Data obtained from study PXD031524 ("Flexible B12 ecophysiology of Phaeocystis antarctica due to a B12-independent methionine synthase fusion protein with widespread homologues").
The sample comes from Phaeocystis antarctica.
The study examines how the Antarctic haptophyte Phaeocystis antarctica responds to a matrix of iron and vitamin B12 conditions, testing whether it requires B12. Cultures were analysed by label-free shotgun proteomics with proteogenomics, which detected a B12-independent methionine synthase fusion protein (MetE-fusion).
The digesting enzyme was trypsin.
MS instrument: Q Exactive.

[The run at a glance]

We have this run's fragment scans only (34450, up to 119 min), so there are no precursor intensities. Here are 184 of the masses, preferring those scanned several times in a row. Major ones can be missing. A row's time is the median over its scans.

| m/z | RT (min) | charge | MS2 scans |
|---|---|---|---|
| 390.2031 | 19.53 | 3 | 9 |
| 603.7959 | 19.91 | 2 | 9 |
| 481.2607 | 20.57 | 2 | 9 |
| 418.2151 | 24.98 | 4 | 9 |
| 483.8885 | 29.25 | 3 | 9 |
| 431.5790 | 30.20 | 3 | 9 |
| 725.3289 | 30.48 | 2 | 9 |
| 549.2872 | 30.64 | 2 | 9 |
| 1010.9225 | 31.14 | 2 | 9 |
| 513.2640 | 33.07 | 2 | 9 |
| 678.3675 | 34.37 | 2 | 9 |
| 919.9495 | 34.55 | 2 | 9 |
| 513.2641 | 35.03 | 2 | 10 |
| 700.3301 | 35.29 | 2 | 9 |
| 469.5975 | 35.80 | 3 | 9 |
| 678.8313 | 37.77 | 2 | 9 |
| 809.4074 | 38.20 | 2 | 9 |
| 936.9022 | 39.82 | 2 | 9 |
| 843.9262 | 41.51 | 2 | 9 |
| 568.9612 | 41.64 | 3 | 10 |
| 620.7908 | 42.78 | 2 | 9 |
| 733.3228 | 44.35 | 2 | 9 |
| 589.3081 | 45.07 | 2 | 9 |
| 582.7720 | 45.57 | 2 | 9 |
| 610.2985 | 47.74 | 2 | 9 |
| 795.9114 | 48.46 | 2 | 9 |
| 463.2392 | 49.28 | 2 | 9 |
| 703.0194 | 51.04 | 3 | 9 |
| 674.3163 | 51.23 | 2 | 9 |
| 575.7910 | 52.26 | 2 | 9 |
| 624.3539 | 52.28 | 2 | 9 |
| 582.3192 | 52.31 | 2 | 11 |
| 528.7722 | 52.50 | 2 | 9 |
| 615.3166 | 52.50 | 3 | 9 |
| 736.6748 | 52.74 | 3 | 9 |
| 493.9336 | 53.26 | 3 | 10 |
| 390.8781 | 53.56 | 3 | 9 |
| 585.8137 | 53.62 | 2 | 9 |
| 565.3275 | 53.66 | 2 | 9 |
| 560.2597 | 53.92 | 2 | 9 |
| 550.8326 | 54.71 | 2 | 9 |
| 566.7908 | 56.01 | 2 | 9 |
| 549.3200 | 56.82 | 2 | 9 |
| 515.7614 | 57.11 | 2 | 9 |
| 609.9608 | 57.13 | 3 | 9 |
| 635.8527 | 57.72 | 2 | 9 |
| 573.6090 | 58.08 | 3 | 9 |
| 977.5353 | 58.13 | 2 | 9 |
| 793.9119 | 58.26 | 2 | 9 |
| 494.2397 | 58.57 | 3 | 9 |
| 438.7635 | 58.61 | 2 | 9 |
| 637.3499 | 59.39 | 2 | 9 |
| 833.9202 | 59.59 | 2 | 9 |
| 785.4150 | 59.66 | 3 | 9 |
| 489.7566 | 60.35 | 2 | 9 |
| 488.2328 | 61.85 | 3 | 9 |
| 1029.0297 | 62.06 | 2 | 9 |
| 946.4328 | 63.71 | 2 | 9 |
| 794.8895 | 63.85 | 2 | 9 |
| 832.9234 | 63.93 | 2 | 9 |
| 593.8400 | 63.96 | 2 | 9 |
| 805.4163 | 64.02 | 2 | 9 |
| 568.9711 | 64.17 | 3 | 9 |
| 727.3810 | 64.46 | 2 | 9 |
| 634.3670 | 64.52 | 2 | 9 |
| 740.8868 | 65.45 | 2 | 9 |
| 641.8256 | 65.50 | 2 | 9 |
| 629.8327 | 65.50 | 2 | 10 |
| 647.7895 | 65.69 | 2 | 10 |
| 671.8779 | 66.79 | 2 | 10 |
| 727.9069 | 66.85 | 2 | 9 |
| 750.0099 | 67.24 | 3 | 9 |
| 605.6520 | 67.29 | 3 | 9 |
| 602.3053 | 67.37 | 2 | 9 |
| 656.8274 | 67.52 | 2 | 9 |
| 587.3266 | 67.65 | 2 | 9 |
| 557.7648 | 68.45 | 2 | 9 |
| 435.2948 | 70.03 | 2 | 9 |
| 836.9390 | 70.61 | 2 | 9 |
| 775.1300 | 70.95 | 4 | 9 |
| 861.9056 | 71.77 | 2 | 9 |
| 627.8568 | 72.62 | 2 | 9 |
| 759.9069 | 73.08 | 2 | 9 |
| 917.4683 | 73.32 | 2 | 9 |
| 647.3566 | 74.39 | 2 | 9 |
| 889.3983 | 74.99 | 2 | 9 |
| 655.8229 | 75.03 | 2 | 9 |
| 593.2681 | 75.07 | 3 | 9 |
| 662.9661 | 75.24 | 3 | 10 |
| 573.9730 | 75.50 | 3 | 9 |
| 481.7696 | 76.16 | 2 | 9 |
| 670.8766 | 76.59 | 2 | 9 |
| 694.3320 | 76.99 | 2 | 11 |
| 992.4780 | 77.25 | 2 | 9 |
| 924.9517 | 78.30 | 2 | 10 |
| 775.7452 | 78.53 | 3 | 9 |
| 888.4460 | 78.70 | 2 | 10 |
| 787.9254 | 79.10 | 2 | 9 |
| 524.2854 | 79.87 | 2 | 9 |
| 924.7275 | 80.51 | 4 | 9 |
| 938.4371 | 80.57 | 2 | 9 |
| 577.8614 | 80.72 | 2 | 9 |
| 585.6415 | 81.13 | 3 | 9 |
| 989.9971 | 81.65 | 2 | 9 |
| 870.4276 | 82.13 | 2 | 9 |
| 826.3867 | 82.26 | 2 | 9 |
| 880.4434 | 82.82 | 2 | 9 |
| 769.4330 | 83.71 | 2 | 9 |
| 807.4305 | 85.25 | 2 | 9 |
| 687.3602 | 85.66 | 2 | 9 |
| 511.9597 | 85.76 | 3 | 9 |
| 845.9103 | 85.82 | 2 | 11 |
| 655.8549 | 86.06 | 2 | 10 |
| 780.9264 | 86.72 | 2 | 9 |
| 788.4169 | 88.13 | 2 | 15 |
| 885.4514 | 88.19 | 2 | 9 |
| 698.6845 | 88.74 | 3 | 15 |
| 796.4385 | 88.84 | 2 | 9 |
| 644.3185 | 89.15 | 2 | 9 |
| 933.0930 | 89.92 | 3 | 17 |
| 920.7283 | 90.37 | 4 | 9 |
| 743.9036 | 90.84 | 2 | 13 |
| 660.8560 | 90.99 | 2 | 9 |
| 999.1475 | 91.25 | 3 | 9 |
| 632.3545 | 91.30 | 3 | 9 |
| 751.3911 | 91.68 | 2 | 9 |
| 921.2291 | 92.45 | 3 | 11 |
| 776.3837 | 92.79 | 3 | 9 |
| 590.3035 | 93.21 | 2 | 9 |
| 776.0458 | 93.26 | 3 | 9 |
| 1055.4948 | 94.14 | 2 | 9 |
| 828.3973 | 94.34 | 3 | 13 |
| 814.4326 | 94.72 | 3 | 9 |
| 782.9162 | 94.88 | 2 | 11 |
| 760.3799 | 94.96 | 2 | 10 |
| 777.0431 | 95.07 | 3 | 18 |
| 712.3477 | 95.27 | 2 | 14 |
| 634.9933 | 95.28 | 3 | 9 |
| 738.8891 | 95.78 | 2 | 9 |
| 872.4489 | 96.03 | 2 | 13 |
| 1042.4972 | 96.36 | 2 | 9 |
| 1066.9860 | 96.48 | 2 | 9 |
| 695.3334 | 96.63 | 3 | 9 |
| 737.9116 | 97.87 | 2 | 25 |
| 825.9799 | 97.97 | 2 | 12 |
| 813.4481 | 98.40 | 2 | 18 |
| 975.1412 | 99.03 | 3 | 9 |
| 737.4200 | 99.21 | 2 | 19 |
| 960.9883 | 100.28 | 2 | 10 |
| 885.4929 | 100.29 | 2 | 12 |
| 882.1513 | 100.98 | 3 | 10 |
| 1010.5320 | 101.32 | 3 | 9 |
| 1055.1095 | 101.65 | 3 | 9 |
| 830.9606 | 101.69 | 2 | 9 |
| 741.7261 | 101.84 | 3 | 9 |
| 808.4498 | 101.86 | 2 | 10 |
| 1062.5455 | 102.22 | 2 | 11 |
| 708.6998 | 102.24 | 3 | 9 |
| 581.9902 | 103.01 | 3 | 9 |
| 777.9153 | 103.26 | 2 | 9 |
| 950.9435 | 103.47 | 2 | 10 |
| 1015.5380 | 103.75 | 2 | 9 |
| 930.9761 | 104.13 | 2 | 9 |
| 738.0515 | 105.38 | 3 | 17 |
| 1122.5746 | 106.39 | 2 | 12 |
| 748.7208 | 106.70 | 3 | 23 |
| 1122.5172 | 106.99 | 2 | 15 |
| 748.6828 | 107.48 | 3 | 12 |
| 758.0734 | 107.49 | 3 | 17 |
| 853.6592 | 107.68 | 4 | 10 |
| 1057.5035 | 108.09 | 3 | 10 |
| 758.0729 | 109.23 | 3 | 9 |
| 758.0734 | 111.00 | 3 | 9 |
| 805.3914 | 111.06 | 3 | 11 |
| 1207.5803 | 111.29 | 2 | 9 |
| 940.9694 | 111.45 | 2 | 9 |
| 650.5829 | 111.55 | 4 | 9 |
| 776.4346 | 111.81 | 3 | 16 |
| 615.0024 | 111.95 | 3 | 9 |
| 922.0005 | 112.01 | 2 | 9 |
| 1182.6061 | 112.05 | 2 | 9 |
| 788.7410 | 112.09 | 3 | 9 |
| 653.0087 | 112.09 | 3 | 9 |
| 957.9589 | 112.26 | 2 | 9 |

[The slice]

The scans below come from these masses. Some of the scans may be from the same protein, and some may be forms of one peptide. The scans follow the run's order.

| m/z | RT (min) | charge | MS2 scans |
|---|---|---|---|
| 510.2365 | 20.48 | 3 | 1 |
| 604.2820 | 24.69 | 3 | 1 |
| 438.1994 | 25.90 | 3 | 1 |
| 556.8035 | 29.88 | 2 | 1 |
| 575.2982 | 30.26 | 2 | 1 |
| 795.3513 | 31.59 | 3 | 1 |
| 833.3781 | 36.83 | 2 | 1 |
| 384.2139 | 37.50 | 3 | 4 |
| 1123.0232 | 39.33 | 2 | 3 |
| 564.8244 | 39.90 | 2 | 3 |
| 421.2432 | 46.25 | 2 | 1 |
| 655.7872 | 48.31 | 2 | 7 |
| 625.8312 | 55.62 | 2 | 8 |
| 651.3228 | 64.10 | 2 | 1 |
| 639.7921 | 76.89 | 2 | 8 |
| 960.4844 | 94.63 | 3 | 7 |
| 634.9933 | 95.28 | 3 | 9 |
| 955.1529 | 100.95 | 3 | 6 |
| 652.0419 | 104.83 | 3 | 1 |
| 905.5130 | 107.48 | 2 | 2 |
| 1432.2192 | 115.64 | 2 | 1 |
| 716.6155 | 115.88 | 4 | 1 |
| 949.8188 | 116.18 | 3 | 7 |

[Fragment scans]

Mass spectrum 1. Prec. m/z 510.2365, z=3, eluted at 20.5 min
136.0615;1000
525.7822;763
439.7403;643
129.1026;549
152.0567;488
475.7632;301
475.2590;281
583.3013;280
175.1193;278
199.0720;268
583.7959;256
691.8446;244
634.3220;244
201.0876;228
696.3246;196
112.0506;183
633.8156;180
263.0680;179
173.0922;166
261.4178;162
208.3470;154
Peak assignments: 525.7822: y9 2+ | 439.7403: y7 2+ | 475.7632: y8 2+ isotope | 475.2590: y8 2+ | 583.3013: y10 2+ | 175.1193: y1 | 199.0720: b2-CH4SO | 634.3220: y11 2+ isotope | 633.8156: y11 2+ | 263.0680: b2
Proposed sequence: M[Oxidation]DTDTAGPYSK[Trimethyl]ER [moderate]
Source protein: Tr-type G domain-containing protein (PANT1444_LOCUS10410, A0A7S0ELL7), if the peptide is right

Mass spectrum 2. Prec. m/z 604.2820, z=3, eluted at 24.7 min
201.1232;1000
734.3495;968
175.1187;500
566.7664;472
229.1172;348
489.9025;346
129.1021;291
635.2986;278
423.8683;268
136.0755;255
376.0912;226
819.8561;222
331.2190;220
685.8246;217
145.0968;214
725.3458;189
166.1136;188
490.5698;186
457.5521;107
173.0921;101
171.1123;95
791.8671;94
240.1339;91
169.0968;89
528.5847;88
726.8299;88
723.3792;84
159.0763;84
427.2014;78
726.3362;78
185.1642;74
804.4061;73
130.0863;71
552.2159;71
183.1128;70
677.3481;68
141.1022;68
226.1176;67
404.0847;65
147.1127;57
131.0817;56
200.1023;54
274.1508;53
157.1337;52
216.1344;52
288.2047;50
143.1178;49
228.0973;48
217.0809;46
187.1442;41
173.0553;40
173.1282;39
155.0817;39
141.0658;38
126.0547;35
Peak assignments: 201.1232: a2 | 734.3495: y13 2+ | 175.1187: y1 | 566.7664: y10 2+ | 229.1172: b2 | 489.9025: y13 3+ | 635.2986: y11 2+ | 331.2190: y2 | 685.8246: y12 2+ | 725.3458: y13-H2O 2+ | 166.1136: y2 2+ | 791.8671: y14 2+ | 274.1508: y4 2+ | 217.0809: internal TD
Proposed sequence: DLDPTHAEAANETDRR [very strong]
Source protein: S1 motif domain-containing protein (PANT1444_LOCUS20437, A0A7S0I4F2)

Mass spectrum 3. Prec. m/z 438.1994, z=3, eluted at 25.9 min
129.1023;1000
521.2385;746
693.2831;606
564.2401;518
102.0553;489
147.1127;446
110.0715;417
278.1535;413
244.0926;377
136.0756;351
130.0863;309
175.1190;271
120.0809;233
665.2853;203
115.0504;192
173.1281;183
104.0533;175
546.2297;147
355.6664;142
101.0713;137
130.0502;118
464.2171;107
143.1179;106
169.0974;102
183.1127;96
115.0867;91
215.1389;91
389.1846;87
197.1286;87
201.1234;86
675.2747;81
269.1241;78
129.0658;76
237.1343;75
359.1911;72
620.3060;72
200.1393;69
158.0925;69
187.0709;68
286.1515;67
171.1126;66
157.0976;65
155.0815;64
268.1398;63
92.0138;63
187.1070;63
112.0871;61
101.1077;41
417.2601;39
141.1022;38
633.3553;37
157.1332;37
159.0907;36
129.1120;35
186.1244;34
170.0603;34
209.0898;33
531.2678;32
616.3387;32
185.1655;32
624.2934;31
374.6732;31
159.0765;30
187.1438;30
Peak assignments: 129.1023: y1-H2O | 521.2385: y5 | 693.2831: b5 | 564.2401: b4 | 102.0553: a1 | 147.1127: y1 | 278.1535: y2 | 244.0926: internal GGE | 136.0756: imm Y | 130.0863: y1-NH3 | 665.2853: a5 | 115.0504: internal GG | 104.0533: imm M | 546.2297: b4-H2O | 464.2171: y4 | 389.1846: y3-H2O | 675.2747: b5-H2O | 269.1241: b2-NH3 | 620.3060: y6 | 187.0709: internal GE | 286.1515: b2 | 157.0976: internal VG | 268.1398: b2-H2O | 112.0871: imm R-NH3 | 101.1077: imm K | 129.1120: imm R | 159.0765: internal GE-CO
Proposed sequence: ERYDEVGGEMK [very strong]
Source protein: Tr-type G domain-containing protein (PANT1444_LOCUS10410, A0A7S0ELL7)

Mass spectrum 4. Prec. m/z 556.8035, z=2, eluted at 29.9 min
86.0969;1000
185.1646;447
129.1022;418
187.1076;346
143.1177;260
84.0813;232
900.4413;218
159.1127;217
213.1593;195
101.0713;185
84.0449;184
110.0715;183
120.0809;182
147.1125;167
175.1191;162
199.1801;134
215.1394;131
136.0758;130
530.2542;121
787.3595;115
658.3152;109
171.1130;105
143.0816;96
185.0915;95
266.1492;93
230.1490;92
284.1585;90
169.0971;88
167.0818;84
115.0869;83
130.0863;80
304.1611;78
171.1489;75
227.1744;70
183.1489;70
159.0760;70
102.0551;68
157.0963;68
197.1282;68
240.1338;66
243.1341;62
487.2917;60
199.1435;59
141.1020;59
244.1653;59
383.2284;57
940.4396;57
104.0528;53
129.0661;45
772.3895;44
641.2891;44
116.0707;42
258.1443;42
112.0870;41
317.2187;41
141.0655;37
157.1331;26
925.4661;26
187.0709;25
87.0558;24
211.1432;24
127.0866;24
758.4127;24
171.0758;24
Peak assignments: 86.0969: imm L/I | 185.1646: a2 | 900.4413: y7 | 213.1593: b2 | 101.0713: imm Q | 84.0449: imm E-H2O | 175.1191: y1 | 530.2542: y4 | 787.3595: y6 | 658.3152: y5 | 304.1611: y2 | 102.0551: imm E | 641.2891: y5-NH3 | 112.0870: imm R-NH3
Proposed sequence: VILEQPEER [very strong]
Source protein: Nucleotide-diphospho-sugar transferase domain-containing protein (PANT1444_LOCUS14039, A0A7S0HRR0)

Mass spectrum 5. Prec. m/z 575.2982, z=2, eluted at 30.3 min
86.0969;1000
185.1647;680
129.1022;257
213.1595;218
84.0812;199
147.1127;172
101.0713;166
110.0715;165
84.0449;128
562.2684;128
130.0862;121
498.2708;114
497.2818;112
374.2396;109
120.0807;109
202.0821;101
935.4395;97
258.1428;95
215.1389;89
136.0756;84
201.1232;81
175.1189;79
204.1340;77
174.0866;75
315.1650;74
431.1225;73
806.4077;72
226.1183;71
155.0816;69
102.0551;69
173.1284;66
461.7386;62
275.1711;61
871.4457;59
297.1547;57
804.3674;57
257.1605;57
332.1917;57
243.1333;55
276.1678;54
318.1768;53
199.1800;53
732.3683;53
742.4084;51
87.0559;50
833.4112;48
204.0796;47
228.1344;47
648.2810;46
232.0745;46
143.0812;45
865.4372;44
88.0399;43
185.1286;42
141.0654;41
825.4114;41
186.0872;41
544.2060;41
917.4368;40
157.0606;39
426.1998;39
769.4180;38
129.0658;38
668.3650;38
Peak assignments: 129.1022: a2 | 84.0812: imm K-NH3 | 147.1127: y1 | 101.0713: imm Q | 84.0449: imm Q-NH3 | 130.0862: y1-NH3 | 120.0807: imm F | 201.1232: y2-NH3 | 315.1650: y3-NH3 | 257.1605: a3 | 332.1917: y3 | 87.0559: imm N | 865.4372: y8 | 88.0399: imm D
Proposed sequence: VGQTDFAVNAK [strong]
Source protein: Uncharacterized protein (PANT1444_LOCUS4570, A0A7S0E7L3)

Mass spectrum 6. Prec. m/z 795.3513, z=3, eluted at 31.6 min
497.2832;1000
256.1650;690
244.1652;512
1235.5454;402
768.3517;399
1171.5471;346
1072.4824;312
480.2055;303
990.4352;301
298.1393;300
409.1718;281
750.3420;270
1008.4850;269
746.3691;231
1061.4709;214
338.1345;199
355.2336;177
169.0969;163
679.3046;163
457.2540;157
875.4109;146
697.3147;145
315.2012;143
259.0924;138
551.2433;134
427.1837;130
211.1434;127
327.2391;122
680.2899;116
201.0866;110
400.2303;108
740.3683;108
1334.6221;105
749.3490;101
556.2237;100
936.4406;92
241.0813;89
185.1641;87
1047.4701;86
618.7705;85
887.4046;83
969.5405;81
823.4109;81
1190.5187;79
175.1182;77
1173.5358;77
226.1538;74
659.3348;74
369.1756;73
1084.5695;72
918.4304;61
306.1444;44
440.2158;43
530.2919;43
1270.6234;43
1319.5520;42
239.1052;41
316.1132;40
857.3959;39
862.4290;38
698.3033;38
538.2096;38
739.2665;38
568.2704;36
Peak assignments: 244.1652: y2 | 768.3517: b8 | 480.2055: b5-NH3 | 990.4352: y9 | 298.1393: internal PEA | 409.1718: b4-NH3 | 750.3420: b8-H2O | 746.3691: y7 | 1061.4709: y10 | 338.1345: b3-NH3 | 679.3046: b7-H2O | 875.4109: y8 | 697.3147: b7 | 315.2012: y3 | 551.2433: b6-NH3 | 427.1837: internal PAEE | 680.2899: b7-NH3 | 556.2237: internal PAEEE | 936.4406: b10 | 1047.4701: b11-H2O | 1190.5187: y11 | 226.1538: y2-H2O | 659.3348: y6 | 369.1756: internal PEAA | 918.4304: b10-H2O | 440.2158: internal PEAAA | 530.2919: y5 | 1319.5520: y12 | 316.1132: internal EAD | 857.3959: y8-H2O | 568.2704: b6
Proposed sequence: QPEAAAEAPAEEEADESENTAPK [very strong]
Source protein: Uncharacterized protein (PANT1444_LOCUS2331, A0A7S0E1W6)
Probable second peptide in the scan: AALVYGQM[Oxidation]NEPPGAR/2 at m/z 795.39, with 175.1182: y1 | 256.1650: b3 | 355.2336: b4 | 400.2303: y4 | 497.2832: y5 | 740.3683: y7 | 887.4046: y8 | 1072.4824: y10 | 1235.5454: y11 | 1334.6221: y12

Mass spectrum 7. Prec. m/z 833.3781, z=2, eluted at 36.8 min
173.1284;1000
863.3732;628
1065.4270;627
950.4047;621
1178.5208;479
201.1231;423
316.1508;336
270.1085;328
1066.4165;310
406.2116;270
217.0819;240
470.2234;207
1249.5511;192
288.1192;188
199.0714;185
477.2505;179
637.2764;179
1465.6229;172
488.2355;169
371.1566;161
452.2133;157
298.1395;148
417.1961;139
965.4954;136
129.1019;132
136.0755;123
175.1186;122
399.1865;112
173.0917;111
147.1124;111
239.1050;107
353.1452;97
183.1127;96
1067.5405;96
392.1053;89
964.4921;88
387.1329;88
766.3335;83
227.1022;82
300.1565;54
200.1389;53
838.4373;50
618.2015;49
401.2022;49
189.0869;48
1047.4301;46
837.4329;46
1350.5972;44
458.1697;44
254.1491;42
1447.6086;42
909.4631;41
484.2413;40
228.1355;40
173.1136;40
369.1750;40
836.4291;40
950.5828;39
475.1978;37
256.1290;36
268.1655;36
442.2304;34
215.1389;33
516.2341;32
Peak assignments: 173.1284: a2 | 863.3732: y7 | 1065.4270: y9 | 950.4047: y8 | 1178.5208: y10 | 201.1231: b2 | 316.1508: b3 | 270.1085: internal DTA-H2O | 406.2116: y3 | 217.0819: internal DT | 470.2234: b5-H2O | 1249.5511: y11 | 288.1192: internal DTA | 199.0714: internal DT-H2O | 477.2505: y4 | 637.2764: y5 | 1465.6229: y13 | 488.2355: b5 | 298.1395: b3-H2O | 417.1961: b4 | 129.1019: y1-H2O | 399.1865: b4-H2O | 173.0917: internal TA | 147.1124: y1 | 183.1127: b2-H2O | 392.1053: internal C[Carbamidomethyl]AC[Carbamidomethyl] | 387.1329: internal PEC[Carbamidomethyl] | 227.1022: internal PE | 300.1565: internal ALD | 618.2015: internal PEC[Carbamidomethyl]AC[Carbamidomethyl] | 401.2022: internal DTAL | 189.0869: internal DT-CO | 1047.4301: y9-H2O | 1350.5972: y12 | 458.1697: internal PEC[Carbamidomethyl]A | 1447.6086: y13-H2O
Proposed sequence: TVDTALDSPEC[Carbamidomethyl]AC[Carbamidomethyl]VK [very strong]
Source protein: Acetyl-coenzyme A synthetase (PANT1444_LOCUS16817, A0A7S0F3D3)

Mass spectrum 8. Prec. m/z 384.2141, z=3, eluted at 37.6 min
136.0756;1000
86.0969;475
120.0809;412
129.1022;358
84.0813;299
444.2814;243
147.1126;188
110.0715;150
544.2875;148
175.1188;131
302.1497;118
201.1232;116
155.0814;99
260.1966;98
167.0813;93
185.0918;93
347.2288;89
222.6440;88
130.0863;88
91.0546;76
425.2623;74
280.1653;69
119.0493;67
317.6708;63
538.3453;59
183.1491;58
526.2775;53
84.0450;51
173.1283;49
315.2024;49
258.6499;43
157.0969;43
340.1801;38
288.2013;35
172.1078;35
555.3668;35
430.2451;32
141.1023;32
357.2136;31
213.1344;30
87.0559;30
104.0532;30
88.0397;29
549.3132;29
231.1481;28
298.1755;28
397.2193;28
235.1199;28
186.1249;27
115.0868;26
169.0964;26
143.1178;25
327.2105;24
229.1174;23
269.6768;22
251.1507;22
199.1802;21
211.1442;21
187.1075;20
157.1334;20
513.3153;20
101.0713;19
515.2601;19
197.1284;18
Peak assignments: 136.0756: imm Y | 86.0969: imm L/I | 120.0809: imm F | 129.1022: y1-H2O | 84.0813: imm K-NH3 | 444.2814: y4 | 147.1126: y1 | 544.2875: b6 | 302.1497: internal PGF | 201.1232: internal SL | 155.0814: internal PG | 260.1966: y2 | 167.0813: internal PS-H2O | 185.0918: internal PS | 347.2288: y3 | 222.6440: y4 2+ | 130.0863: y1-NH3 | 280.1653: internal PSL-H2O | 526.2775: b6-H2O | 173.1283: internal SL-CO | 157.0969: internal PS-CO | 430.2451: internal KPGF | 87.0559: a2 | 298.1755: internal PSL | 397.2193: b5 | 186.1249: internal GK
Proposed sequence: GGKPGFYPSLK [very strong]
Source protein: Chlorophyll a-b binding protein, chloroplastic (PANT1444_LOCUS19392, A0A7S0I1P5)

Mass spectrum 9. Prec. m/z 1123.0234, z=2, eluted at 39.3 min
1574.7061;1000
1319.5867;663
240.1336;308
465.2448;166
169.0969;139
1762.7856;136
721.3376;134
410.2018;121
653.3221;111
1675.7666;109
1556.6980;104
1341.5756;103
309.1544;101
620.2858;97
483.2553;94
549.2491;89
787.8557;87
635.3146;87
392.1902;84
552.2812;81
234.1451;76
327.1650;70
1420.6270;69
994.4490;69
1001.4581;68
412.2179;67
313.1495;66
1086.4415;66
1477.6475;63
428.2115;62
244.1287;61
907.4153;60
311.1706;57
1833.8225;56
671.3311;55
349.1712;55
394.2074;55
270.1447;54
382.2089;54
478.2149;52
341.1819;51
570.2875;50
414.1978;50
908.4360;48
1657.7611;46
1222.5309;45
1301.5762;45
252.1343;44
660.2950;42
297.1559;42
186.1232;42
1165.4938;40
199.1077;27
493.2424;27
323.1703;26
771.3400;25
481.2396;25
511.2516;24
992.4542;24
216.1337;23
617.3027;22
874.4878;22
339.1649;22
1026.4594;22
Peak assignments: 1574.7061: y16 | 1319.5867: y13 | 240.1336: internal PAA | 465.2448: b6-H2O | 169.0969: internal PA | 1762.7856: y18 | 721.3376: y7 | 410.2018: internal PGTPG | 653.3221: b8-H2O | 1675.7666: y17 | 1556.6980: y16-H2O | 620.2858: y6 | 483.2553: b6 | 549.2491: y5 | 787.8557: y16 2+ | 552.2812: b7-H2O | 234.1451: y2 | 327.1650: internal PAAS | 1420.6270: y14 | 994.4490: y9 | 1001.4581: y21 2+ | 412.2179: b5 | 313.1495: internal GTPG | 1477.6475: y15 | 428.2115: internal PAAST | 244.1287: b3 | 907.4153: y8 | 1833.8225: y19 | 671.3311: b8 | 349.1712: y3 | 394.2074: b5-H2O | 270.1447: internal ATP | 478.2149: y4 | 341.1819: b4 | 570.2875: b7 | 908.4360: b11-H2O | 1222.5309: y12 | 1301.5762: y13-H2O | 252.1343: internal ATP-H2O | 660.2950: y13 2+ | 199.1077: internal TP | 323.1703: b4-H2O | 992.4542: y21-H2O 2+ | 216.1337: a3
Proposed sequence: AATPAASTPGTPGGNSWTAAEDSK [very strong]
Source protein: Myb-like domain-containing protein (PANT1444_LOCUS1243, A0A7S0H9S8)

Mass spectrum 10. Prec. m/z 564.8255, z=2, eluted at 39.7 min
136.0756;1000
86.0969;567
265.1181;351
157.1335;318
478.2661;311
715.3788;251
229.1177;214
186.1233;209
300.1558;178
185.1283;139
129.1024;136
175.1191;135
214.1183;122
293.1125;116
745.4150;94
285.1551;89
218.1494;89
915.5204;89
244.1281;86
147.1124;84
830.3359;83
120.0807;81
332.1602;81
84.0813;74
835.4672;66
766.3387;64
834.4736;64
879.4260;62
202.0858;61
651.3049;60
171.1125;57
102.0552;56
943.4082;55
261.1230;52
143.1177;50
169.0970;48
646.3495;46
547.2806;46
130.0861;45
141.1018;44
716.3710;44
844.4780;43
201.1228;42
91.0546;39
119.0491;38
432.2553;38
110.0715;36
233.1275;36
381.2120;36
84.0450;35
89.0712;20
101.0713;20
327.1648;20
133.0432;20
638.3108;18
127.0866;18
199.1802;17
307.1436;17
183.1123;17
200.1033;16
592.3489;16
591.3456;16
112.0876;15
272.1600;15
Peak assignments: none made
Proposed sequence: unassigned

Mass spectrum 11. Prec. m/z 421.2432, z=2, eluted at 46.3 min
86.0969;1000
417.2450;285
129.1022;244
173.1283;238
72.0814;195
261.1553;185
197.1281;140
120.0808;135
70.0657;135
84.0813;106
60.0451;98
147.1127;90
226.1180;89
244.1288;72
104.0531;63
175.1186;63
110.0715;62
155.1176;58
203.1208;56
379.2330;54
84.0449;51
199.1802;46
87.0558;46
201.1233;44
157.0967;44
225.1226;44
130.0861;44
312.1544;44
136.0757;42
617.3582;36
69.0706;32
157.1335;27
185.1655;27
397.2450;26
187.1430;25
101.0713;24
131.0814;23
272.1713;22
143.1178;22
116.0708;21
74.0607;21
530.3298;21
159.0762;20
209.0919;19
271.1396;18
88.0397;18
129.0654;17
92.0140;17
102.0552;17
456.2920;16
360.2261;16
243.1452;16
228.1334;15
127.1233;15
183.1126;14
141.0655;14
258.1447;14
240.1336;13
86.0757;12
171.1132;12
Peak assignments: 86.0969: imm L/I | 417.2450: y4 | 129.1022: y1-H2O | 173.1283: internal LS-CO | 72.0814: imm V | 261.1553: y2 | 197.1281: a2 | 84.0813: imm K-NH3 | 60.0451: imm S | 147.1127: y1 | 244.1288: y2-NH3 | 84.0449: a1 | 87.0558: imm N | 201.1233: internal LS | 157.0967: internal GV | 225.1226: b2 | 130.0861: y1-NH3 | 312.1544: b3 | 617.3582: y6 | 101.0713: imm Q | 143.1178: internal IG-CO | 530.3298: y5 | 271.1396: internal GVN | 360.2261: y3 | 243.1452: y2-H2O | 183.1126: internal LS-H2O | 258.1447: internal SIG | 240.1336: internal SIG-H2O | 171.1132: internal IG
Proposed sequence: [Gln->pyro-Glu]-QLSIGVNK [very strong]
Source protein: Tr-type G domain-containing protein (PANT1444_LOCUS10410, A0A7S0ELL7)

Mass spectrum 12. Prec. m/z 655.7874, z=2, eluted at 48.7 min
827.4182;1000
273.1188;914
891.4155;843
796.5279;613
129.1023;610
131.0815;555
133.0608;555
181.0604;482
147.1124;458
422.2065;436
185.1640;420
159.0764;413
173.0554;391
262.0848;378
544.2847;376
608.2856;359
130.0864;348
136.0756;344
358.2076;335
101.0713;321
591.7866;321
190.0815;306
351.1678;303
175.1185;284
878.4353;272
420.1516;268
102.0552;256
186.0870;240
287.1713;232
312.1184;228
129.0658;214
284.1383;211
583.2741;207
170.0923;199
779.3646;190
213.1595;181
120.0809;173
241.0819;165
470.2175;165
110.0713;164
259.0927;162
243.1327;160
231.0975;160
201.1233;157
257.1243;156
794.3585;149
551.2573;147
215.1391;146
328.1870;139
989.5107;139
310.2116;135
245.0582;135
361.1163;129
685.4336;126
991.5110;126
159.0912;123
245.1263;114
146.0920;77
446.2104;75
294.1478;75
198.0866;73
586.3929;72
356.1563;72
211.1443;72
Peak assignments: 827.4182: y7-CH4SO | 273.1188: b3 | 891.4155: y7 | 129.1023: y1-H2O | 131.0815: a2 | 147.1124: y1 | 422.2065: y4 | 159.0764: b2 | 544.2847: y5-CH4SO | 608.2856: y5 | 130.0864: y1-NH3 | 358.2076: y4-CH4SO | 351.1678: y3 | 420.1516: b4 | 287.1713: y3-CH4SO | 470.2175: internal PWW | 794.3585: y6 | 159.0912: imm W | 245.1263: a3 | 446.2104: y7 2+ | 294.1478: y2 | 356.1563: b4-CH4SO
Proposed sequence: SANM[Oxidation]PWWAGM[Oxidation]K [very strong]
Source protein: Tr-type G domain-containing protein (PANT1444_LOCUS10410, A0A7S0ELL7)

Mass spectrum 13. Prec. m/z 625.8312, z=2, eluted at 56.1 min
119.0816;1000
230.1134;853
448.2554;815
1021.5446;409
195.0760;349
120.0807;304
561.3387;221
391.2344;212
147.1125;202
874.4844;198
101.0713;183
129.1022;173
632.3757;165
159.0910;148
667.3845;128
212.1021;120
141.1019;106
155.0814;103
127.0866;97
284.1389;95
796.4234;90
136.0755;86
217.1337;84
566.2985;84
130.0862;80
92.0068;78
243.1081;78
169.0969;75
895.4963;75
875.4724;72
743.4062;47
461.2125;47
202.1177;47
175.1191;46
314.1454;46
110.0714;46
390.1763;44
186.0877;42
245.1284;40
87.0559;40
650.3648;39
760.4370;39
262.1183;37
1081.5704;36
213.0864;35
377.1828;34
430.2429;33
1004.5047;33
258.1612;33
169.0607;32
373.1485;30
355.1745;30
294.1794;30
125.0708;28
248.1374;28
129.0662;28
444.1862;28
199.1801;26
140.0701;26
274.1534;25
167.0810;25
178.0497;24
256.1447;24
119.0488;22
Peak assignments: none made
Proposed sequence: none found

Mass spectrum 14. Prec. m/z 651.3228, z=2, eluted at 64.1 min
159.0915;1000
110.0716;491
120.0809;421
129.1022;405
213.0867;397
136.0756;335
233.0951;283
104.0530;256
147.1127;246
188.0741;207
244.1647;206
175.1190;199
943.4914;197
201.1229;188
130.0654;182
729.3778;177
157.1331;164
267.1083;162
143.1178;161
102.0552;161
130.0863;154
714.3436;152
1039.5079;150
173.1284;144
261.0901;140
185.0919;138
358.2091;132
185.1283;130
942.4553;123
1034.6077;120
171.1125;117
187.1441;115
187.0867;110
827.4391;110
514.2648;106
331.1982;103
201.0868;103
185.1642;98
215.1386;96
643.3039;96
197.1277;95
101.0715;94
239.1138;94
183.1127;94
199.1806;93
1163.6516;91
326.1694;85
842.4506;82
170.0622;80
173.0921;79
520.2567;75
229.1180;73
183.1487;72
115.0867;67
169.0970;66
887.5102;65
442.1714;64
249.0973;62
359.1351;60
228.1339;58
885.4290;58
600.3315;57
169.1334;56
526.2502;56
Peak assignments: 159.0915: imm W | 129.1022: y1-H2O | 147.1127: y1 | 244.1647: y2 | 943.4914: y8 | 729.3778: y6 | 102.0552: imm E | 130.0863: y1-NH3 | 358.2091: y3 | 842.4506: y7 | 442.1714: b4-H2O | 359.1351: b3 | 600.3315: y5
Proposed sequence: DGWTIEEINPK [very strong]
Source protein: Uncharacterized protein (PANT1444_LOCUS4570, A0A7S0E7L3)

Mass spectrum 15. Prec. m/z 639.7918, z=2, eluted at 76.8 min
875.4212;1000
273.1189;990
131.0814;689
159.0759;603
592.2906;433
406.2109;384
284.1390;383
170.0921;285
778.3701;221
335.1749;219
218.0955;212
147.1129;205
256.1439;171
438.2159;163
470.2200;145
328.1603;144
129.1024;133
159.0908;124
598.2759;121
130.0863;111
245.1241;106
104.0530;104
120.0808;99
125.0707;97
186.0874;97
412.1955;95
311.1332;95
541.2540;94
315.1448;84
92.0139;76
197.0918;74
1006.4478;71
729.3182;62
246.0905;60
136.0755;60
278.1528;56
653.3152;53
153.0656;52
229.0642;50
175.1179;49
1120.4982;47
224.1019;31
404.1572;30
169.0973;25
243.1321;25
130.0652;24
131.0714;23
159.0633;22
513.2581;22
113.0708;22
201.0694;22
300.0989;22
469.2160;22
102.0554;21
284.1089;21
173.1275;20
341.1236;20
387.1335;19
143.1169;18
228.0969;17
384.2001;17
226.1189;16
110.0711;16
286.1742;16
Against scan 12, the neutral mass is about 31.99 Da lighter. The peaks in common include that scan's b2, b3 and y1.
Peak assignments: 875.4212: y7 | 273.1189: b3 | 131.0814: a2 | 159.0759: b2 | 592.2906: y5 | 406.2109: y4 | 284.1390: internal PW | 778.3701: y6 | 335.1749: y3 | 218.0955: internal NM-CO | 147.1129: y1 | 256.1439: internal PW-CO | 438.2159: y7 2+ | 470.2200: internal PWW | 129.1024: y1-H2O | 159.0908: imm W | 598.2759: internal PWWAG | 130.0863: y1-NH3 | 245.1241: a3 | 104.0530: imm M | 186.0874: internal AN | 541.2540: internal PWWA | 315.1448: internal WAG | 729.3182: internal PWWAGM | 246.0905: internal NM | 278.1528: y2 | 1120.4982: y9 | 404.1572: b4 | 387.1335: b4-NH3
Proposed sequence: SANMPWWAGMK [very strong]
Source protein: Tr-type G domain-containing protein (PANT1444_LOCUS10410, A0A7S0ELL7)

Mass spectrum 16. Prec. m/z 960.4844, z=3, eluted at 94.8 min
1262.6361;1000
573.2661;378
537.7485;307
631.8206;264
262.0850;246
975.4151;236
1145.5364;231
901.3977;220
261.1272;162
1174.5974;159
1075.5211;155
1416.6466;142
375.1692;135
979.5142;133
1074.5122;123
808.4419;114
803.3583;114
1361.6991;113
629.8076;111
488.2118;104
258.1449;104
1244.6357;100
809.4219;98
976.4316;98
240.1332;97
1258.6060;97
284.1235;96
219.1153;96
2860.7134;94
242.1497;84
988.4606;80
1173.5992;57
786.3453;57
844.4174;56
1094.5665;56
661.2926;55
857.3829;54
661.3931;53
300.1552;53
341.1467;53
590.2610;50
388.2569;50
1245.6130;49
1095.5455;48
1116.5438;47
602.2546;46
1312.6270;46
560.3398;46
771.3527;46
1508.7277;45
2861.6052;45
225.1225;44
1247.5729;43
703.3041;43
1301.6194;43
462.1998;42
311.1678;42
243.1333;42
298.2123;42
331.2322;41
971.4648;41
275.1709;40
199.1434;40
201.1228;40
Peak assignments: 1262.6361: y12 | 631.8206: y12 2+ | 262.0850: b2 | 975.4151: b10 | 1145.5364: b12 | 261.1272: internal M[Oxidation]I | 375.1692: b3 | 979.5142: y9 | 808.4419: y7 | 1361.6991: y13 | 258.1449: y2-NH3 | 1244.6357: y12-H2O | 1258.6060: b13 | 284.1235: internal PAD | 242.1497: internal IQ | 661.2926: b7 | 661.3931: y6 | 341.1467: internal PADG | 590.2610: b6 | 388.2569: y3 | 1245.6130: y12-NH3 | 602.2546: internal PADGNF | 560.3398: y5 | 771.3527: b8-H2O | 1508.7277: y14 | 462.1998: b4 | 311.1678: b3-CH4SO | 298.2123: internal ALL | 275.1709: y2 | 201.1228: internal IS
Proposed sequence: NM[Oxidation]ISGAAQADVALLM[Oxidation]VPADGNFTTAIQK [very strong]
Source protein: Tr-type G domain-containing protein (PANT1444_LOCUS10410, A0A7S0ELL7)

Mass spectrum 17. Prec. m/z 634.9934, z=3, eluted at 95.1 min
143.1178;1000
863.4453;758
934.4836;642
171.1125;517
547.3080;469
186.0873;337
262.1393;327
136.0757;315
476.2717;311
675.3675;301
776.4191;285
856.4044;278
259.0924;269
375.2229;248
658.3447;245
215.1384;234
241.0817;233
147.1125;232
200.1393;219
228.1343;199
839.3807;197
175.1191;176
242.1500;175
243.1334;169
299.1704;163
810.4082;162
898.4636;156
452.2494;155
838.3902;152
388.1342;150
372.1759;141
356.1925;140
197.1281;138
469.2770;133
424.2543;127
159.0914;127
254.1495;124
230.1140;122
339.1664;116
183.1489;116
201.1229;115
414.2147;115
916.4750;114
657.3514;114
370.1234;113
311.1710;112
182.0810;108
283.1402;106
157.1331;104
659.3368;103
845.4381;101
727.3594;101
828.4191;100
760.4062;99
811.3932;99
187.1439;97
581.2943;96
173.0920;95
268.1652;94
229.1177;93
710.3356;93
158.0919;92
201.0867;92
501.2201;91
Peak assignments: none made
Proposed sequence: no reliable match

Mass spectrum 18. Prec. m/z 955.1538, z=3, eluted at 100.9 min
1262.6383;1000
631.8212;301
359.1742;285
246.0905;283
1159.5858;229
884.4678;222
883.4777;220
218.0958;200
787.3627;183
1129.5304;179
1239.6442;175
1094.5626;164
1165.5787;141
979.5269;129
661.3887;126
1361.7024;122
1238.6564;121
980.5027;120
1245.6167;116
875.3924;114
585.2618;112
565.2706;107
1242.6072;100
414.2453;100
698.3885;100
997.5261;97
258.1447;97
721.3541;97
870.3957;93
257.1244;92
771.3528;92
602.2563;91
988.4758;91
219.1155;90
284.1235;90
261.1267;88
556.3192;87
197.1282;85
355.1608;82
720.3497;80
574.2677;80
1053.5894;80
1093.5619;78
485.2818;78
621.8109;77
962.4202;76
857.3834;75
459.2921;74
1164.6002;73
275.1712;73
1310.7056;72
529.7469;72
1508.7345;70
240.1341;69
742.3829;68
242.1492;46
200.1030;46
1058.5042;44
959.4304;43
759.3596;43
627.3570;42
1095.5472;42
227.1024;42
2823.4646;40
Relative to scan 16, this peptide measures about 15.99 Da lighter. The peaks in common include that scan's y2, y6, y9, y12, y12 2+, y13 and y14. Shifted by that mass: that scan's b2 to 246.0905, b3 to 359.1742, b6 to 574.2677, b10 to 959.4304, b12 to 1129.5304.
Peak assignments: 1262.6383: y12 | 631.8212: y12 2+ | 359.1742: b3 | 246.0905: b2 | 218.0958: a2 | 1129.5304: b12 | 1165.5787: y11 | 979.5269: y9 | 661.3887: y6 | 1361.7024: y13 | 1245.6167: y12-NH3 | 1242.6072: b13 | 258.1447: y2-NH3 | 602.2563: internal PADGNF | 284.1235: internal PAD | 261.1267: internal LM[Oxidation] | 197.1282: internal VP | 574.2677: b6 | 459.2921: y4 | 275.1712: y2 | 1508.7345: y14 | 242.1492: internal IQ | 200.1030: internal AQ | 1058.5042: b11 | 959.4304: b10
Proposed sequence: NMISGAAQADVALLM[Oxidation]VPADGNFTTAIQK [very strong]
Source protein: Tr-type G domain-containing protein (PANT1444_LOCUS10410, A0A7S0ELL7)

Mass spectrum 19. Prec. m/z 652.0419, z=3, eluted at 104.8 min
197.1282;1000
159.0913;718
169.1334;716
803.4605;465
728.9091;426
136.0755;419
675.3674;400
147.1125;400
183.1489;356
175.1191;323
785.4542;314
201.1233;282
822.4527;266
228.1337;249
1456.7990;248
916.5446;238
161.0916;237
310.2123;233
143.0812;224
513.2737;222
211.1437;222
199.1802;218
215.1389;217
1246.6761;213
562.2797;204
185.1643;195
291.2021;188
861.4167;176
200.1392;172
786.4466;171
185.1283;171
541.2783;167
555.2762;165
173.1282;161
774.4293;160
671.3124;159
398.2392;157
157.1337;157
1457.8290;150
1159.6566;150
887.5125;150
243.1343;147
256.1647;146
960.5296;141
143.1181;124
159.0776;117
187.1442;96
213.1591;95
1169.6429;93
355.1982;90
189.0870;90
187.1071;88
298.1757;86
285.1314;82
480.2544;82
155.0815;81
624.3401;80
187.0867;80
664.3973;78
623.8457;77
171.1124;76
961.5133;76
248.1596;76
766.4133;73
Peak assignments: none made
Proposed sequence: no peptide assigned

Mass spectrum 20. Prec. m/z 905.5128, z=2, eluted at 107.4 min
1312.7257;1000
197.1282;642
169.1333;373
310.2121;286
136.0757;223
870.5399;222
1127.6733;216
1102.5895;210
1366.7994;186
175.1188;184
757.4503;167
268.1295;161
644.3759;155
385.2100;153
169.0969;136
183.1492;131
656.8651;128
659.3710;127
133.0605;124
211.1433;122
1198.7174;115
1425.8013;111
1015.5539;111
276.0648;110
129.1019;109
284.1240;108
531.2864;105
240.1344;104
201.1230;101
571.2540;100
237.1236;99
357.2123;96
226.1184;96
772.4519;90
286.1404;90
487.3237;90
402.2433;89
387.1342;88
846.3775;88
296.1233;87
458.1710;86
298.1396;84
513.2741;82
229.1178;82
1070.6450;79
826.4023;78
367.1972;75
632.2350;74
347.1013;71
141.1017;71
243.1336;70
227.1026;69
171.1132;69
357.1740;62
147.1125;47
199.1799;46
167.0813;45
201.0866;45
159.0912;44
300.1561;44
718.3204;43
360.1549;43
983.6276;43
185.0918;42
Peak assignments: 1312.7257: y12 | 310.2121: internal PVL | 1102.5895: y10 | 268.1295: b3-H2O | 385.2100: b4 | 656.8651: y12 2+ | 659.3710: y6 | 1425.8013: y13 | 1015.5539: y9 | 129.1019: y1-H2O | 357.2123: a4 | 772.4519: y7 | 286.1404: b3 | 487.3237: y4 | 367.1972: b4-H2O | 147.1125: y1 | 159.0912: imm W
Proposed sequence: STPVLPLSGWIGDNLLK [very strong]
Source protein: Tr-type G domain-containing protein (PANT1444_LOCUS10410, A0A7S0ELL7)
Probable second peptide in the scan: DC[Carbamidomethyl]VGAEVEAAC[Carbamidomethyl]ADPAAGSIILLENLR/3 at m/z 905.44, with 175.1188: y1 | 276.0648: b2 | 402.2433: y3 | 531.2864: y4 | 632.2350: b6 | 644.3759: y5 | 757.4503: y6 | 870.5399: y7 | 983.6276: y8 | 1127.6733: y10 | 1198.7174: y11 | 1366.7994: y13

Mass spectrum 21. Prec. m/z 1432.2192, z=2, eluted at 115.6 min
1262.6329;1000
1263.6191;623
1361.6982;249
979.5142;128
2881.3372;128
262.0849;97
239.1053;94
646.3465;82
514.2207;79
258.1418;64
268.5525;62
The same neutral mass as scan 18, at another charge, but 15 min later. A modification may sit on another residue here, which would move the fragments between the two sites. Shared peaks include that scan's y9, y12 and y13.
Peak assignments: 1262.6329: y12 | 1361.6982: y13 | 979.5142: y9 | 262.0849: b2 | 258.1418: y2-NH3
Proposed sequence: NM[Oxidation]ISGAAQADVALLMVPADGNFTTAIQK [weak]; or NMISGAAQADVALLM[Oxidation]VPADGNFTTAIQK [very weak]
Source protein: Tr-type G domain-containing protein (PANT1444_LOCUS10410, A0A7S0ELL7), if the peptide is right

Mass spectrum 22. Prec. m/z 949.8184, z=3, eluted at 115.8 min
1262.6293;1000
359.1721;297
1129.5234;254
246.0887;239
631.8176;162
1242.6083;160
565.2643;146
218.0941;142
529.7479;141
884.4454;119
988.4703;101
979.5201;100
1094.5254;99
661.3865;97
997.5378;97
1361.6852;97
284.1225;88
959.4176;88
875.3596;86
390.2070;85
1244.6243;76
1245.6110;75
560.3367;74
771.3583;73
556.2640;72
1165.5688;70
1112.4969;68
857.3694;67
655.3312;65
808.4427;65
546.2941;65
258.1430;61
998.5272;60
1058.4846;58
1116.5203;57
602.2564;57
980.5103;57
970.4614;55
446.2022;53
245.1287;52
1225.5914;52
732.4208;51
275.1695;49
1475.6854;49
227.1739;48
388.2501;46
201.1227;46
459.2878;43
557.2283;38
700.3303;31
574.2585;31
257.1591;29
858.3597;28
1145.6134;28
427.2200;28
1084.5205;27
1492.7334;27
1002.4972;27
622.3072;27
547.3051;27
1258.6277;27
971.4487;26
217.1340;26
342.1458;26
Compared with scan 18, this peptide measures about 16.01 Da lighter. Shared peaks include that scan's y2, y4, y6, y9, y11, y12, y12 2+ and y13. Shifted by that mass: scan 18's y14 to 1492.7334.
Peak assignments: 1262.6293: y12 | 359.1721: b3 | 1129.5234: b12 | 246.0887: b2 | 631.8176: y12 2+ | 1242.6083: b13 | 218.0941: a2 | 979.5201: y9 | 1094.5254: y10 | 661.3865: y6 | 1361.6852: y13 | 284.1225: internal PAD | 959.4176: b10 | 1244.6243: y12-H2O | 1245.6110: y12-NH3 | 560.3367: y5 | 1165.5688: y11 | 1112.4969: b12-NH3 | 808.4427: y7 | 258.1430: y2-NH3 | 1058.4846: b11 | 602.2564: internal PADGNF | 446.2022: b4 | 245.1287: internal MI | 1225.5914: b13-NH3 | 275.1695: y2 | 227.1739: internal LL | 388.2501: y3 | 201.1227: internal IS | 459.2878: y4 | 557.2283: b6-NH3 | 574.2585: b6 | 257.1591: y2-H2O | 1492.7334: y14 | 217.1340: internal MI-CO | 342.1458: b3-NH3
Proposed sequence: NMISGAAQADVALLMVPADGNFTTAIQK [very strong]
Source protein: Tr-type G domain-containing protein (PANT1444_LOCUS10410, A0A7S0ELL7)

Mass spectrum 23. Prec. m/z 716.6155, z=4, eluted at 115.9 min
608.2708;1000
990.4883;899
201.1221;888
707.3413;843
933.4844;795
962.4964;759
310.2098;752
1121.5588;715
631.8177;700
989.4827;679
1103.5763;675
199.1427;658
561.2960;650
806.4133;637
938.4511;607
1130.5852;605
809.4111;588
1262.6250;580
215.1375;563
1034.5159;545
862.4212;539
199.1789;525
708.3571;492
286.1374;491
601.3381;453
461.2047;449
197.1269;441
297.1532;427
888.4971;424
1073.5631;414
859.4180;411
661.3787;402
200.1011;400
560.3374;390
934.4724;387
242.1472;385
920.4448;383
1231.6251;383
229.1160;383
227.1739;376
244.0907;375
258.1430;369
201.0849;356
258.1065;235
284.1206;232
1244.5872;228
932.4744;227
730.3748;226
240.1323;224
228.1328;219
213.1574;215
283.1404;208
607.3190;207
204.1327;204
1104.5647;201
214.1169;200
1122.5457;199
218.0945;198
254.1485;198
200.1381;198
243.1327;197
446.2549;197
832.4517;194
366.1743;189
Peak assignments: 962.4964: y9-NH3 | 631.8177: y12 2+ | 1262.6250: y12 | 661.3787: y6 | 560.3374: y5 | 258.1430: y2-NH3
Proposed sequence: NM[Oxidation]ISGAAQADVALLMVPADGNFTTAIQK [very weak]; or NMISGAAQADVALLM[Oxidation]VPADGNFTTAIQK [very weak]
Source protein: Tr-type G domain-containing protein (PANT1444_LOCUS10410, A0A7S0ELL7), if the peptide is right

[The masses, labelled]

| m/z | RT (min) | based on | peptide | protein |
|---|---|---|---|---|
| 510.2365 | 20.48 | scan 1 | M[Oxidation]DTDTAGPYSK[Trimethyl]ER (uncertain) | Tr-type G domain-containing protein (A0A7S0ELL7), if the peptide is right |
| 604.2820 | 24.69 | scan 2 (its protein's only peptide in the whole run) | DLDPTHAEAANETDRR | S1 motif domain-containing protein (A0A7S0I4F2) (rests on one peptide) |
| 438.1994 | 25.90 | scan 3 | ERYDEVGGEMK | Tr-type G domain-containing protein (A0A7S0ELL7) |
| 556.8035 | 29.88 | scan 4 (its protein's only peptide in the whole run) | VILEQPEER | Nucleotide-diphospho-sugar transferase domain-containing protein (A0A7S0HRR0) (rests on one peptide) |
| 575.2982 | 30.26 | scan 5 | VGQTDFAVNAK | Uncharacterized protein (A0A7S0E7L3) |
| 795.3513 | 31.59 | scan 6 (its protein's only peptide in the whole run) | QPEAAAEAPAEEEADESENTAPK | Uncharacterized protein (A0A7S0E1W6) (rests on one peptide) |
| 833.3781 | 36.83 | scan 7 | TVDTALDSPEC[Carbamidomethyl]AC[Carbamidomethyl]VK | Acetyl-coenzyme A synthetase (A0A7S0F3D3) |
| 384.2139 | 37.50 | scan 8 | GGKPGFYPSLK | Chlorophyll a-b binding protein, chloroplastic (A0A7S0I1P5) |
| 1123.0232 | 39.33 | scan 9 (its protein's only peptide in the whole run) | AATPAASTPGTPGGNSWTAAEDSK | Myb-like domain-containing protein (A0A7S0H9S8) (rests on one peptide) |
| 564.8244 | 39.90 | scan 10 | no label | - |
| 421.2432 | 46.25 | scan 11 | [Gln->pyro-Glu]-QLSIGVNK | Tr-type G domain-containing protein (A0A7S0ELL7) |
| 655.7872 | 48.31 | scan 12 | SANM[Oxidation]PWWAGM[Oxidation]K | Tr-type G domain-containing protein (A0A7S0ELL7) |
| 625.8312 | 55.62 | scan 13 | no label | - |
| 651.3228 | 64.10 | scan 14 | DGWTIEEINPK | Uncharacterized protein (A0A7S0E7L3) |
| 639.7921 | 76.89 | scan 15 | SANMPWWAGMK | Tr-type G domain-containing protein (A0A7S0ELL7) |
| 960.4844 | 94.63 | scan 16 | NM[Oxidation]ISGAAQADVALLM[Oxidation]VPADGNFTTAIQK | Tr-type G domain-containing protein (A0A7S0ELL7) |
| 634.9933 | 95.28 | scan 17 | no label | - |
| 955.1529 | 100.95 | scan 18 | NMISGAAQADVALLM[Oxidation]VPADGNFTTAIQK | Tr-type G domain-containing protein (A0A7S0ELL7) |
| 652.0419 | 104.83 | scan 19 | no label | - |
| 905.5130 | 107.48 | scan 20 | STPVLPLSGWIGDNLLK | Tr-type G domain-containing protein (A0A7S0ELL7) |
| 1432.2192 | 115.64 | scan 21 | NM[Oxidation]ISGAAQADVALLMVPADGNFTTAIQK (uncertain) | Tr-type G domain-containing protein (A0A7S0ELL7), if the peptide is right |
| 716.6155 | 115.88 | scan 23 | NM[Oxidation]ISGAAQADVALLMVPADGNFTTAIQK (only a guess) | Tr-type G domain-containing protein (A0A7S0ELL7), if the peptide is right |
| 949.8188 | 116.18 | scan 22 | NMISGAAQADVALLMVPADGNFTTAIQK | Tr-type G domain-containing protein (A0A7S0ELL7) |

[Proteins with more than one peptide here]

- Scans 3, 11, 12, 15, 16, 18, 20 and 22: 5 peptides of Tr-type G domain-containing protein (PANT1444_LOCUS10410, A0A7S0ELL7). These scans cover residues 102-129, 155-162, 174-184, 200-216 and 218-228 of its 479 residues. Scans 1, 21 and 23 may belong here too.
- Scans 5 and 14: 2 peptides of Uncharacterized protein (PANT1444_LOCUS4570, A0A7S0E7L3). These scans cover residues 214-224 and 236-246 of its 286 residues.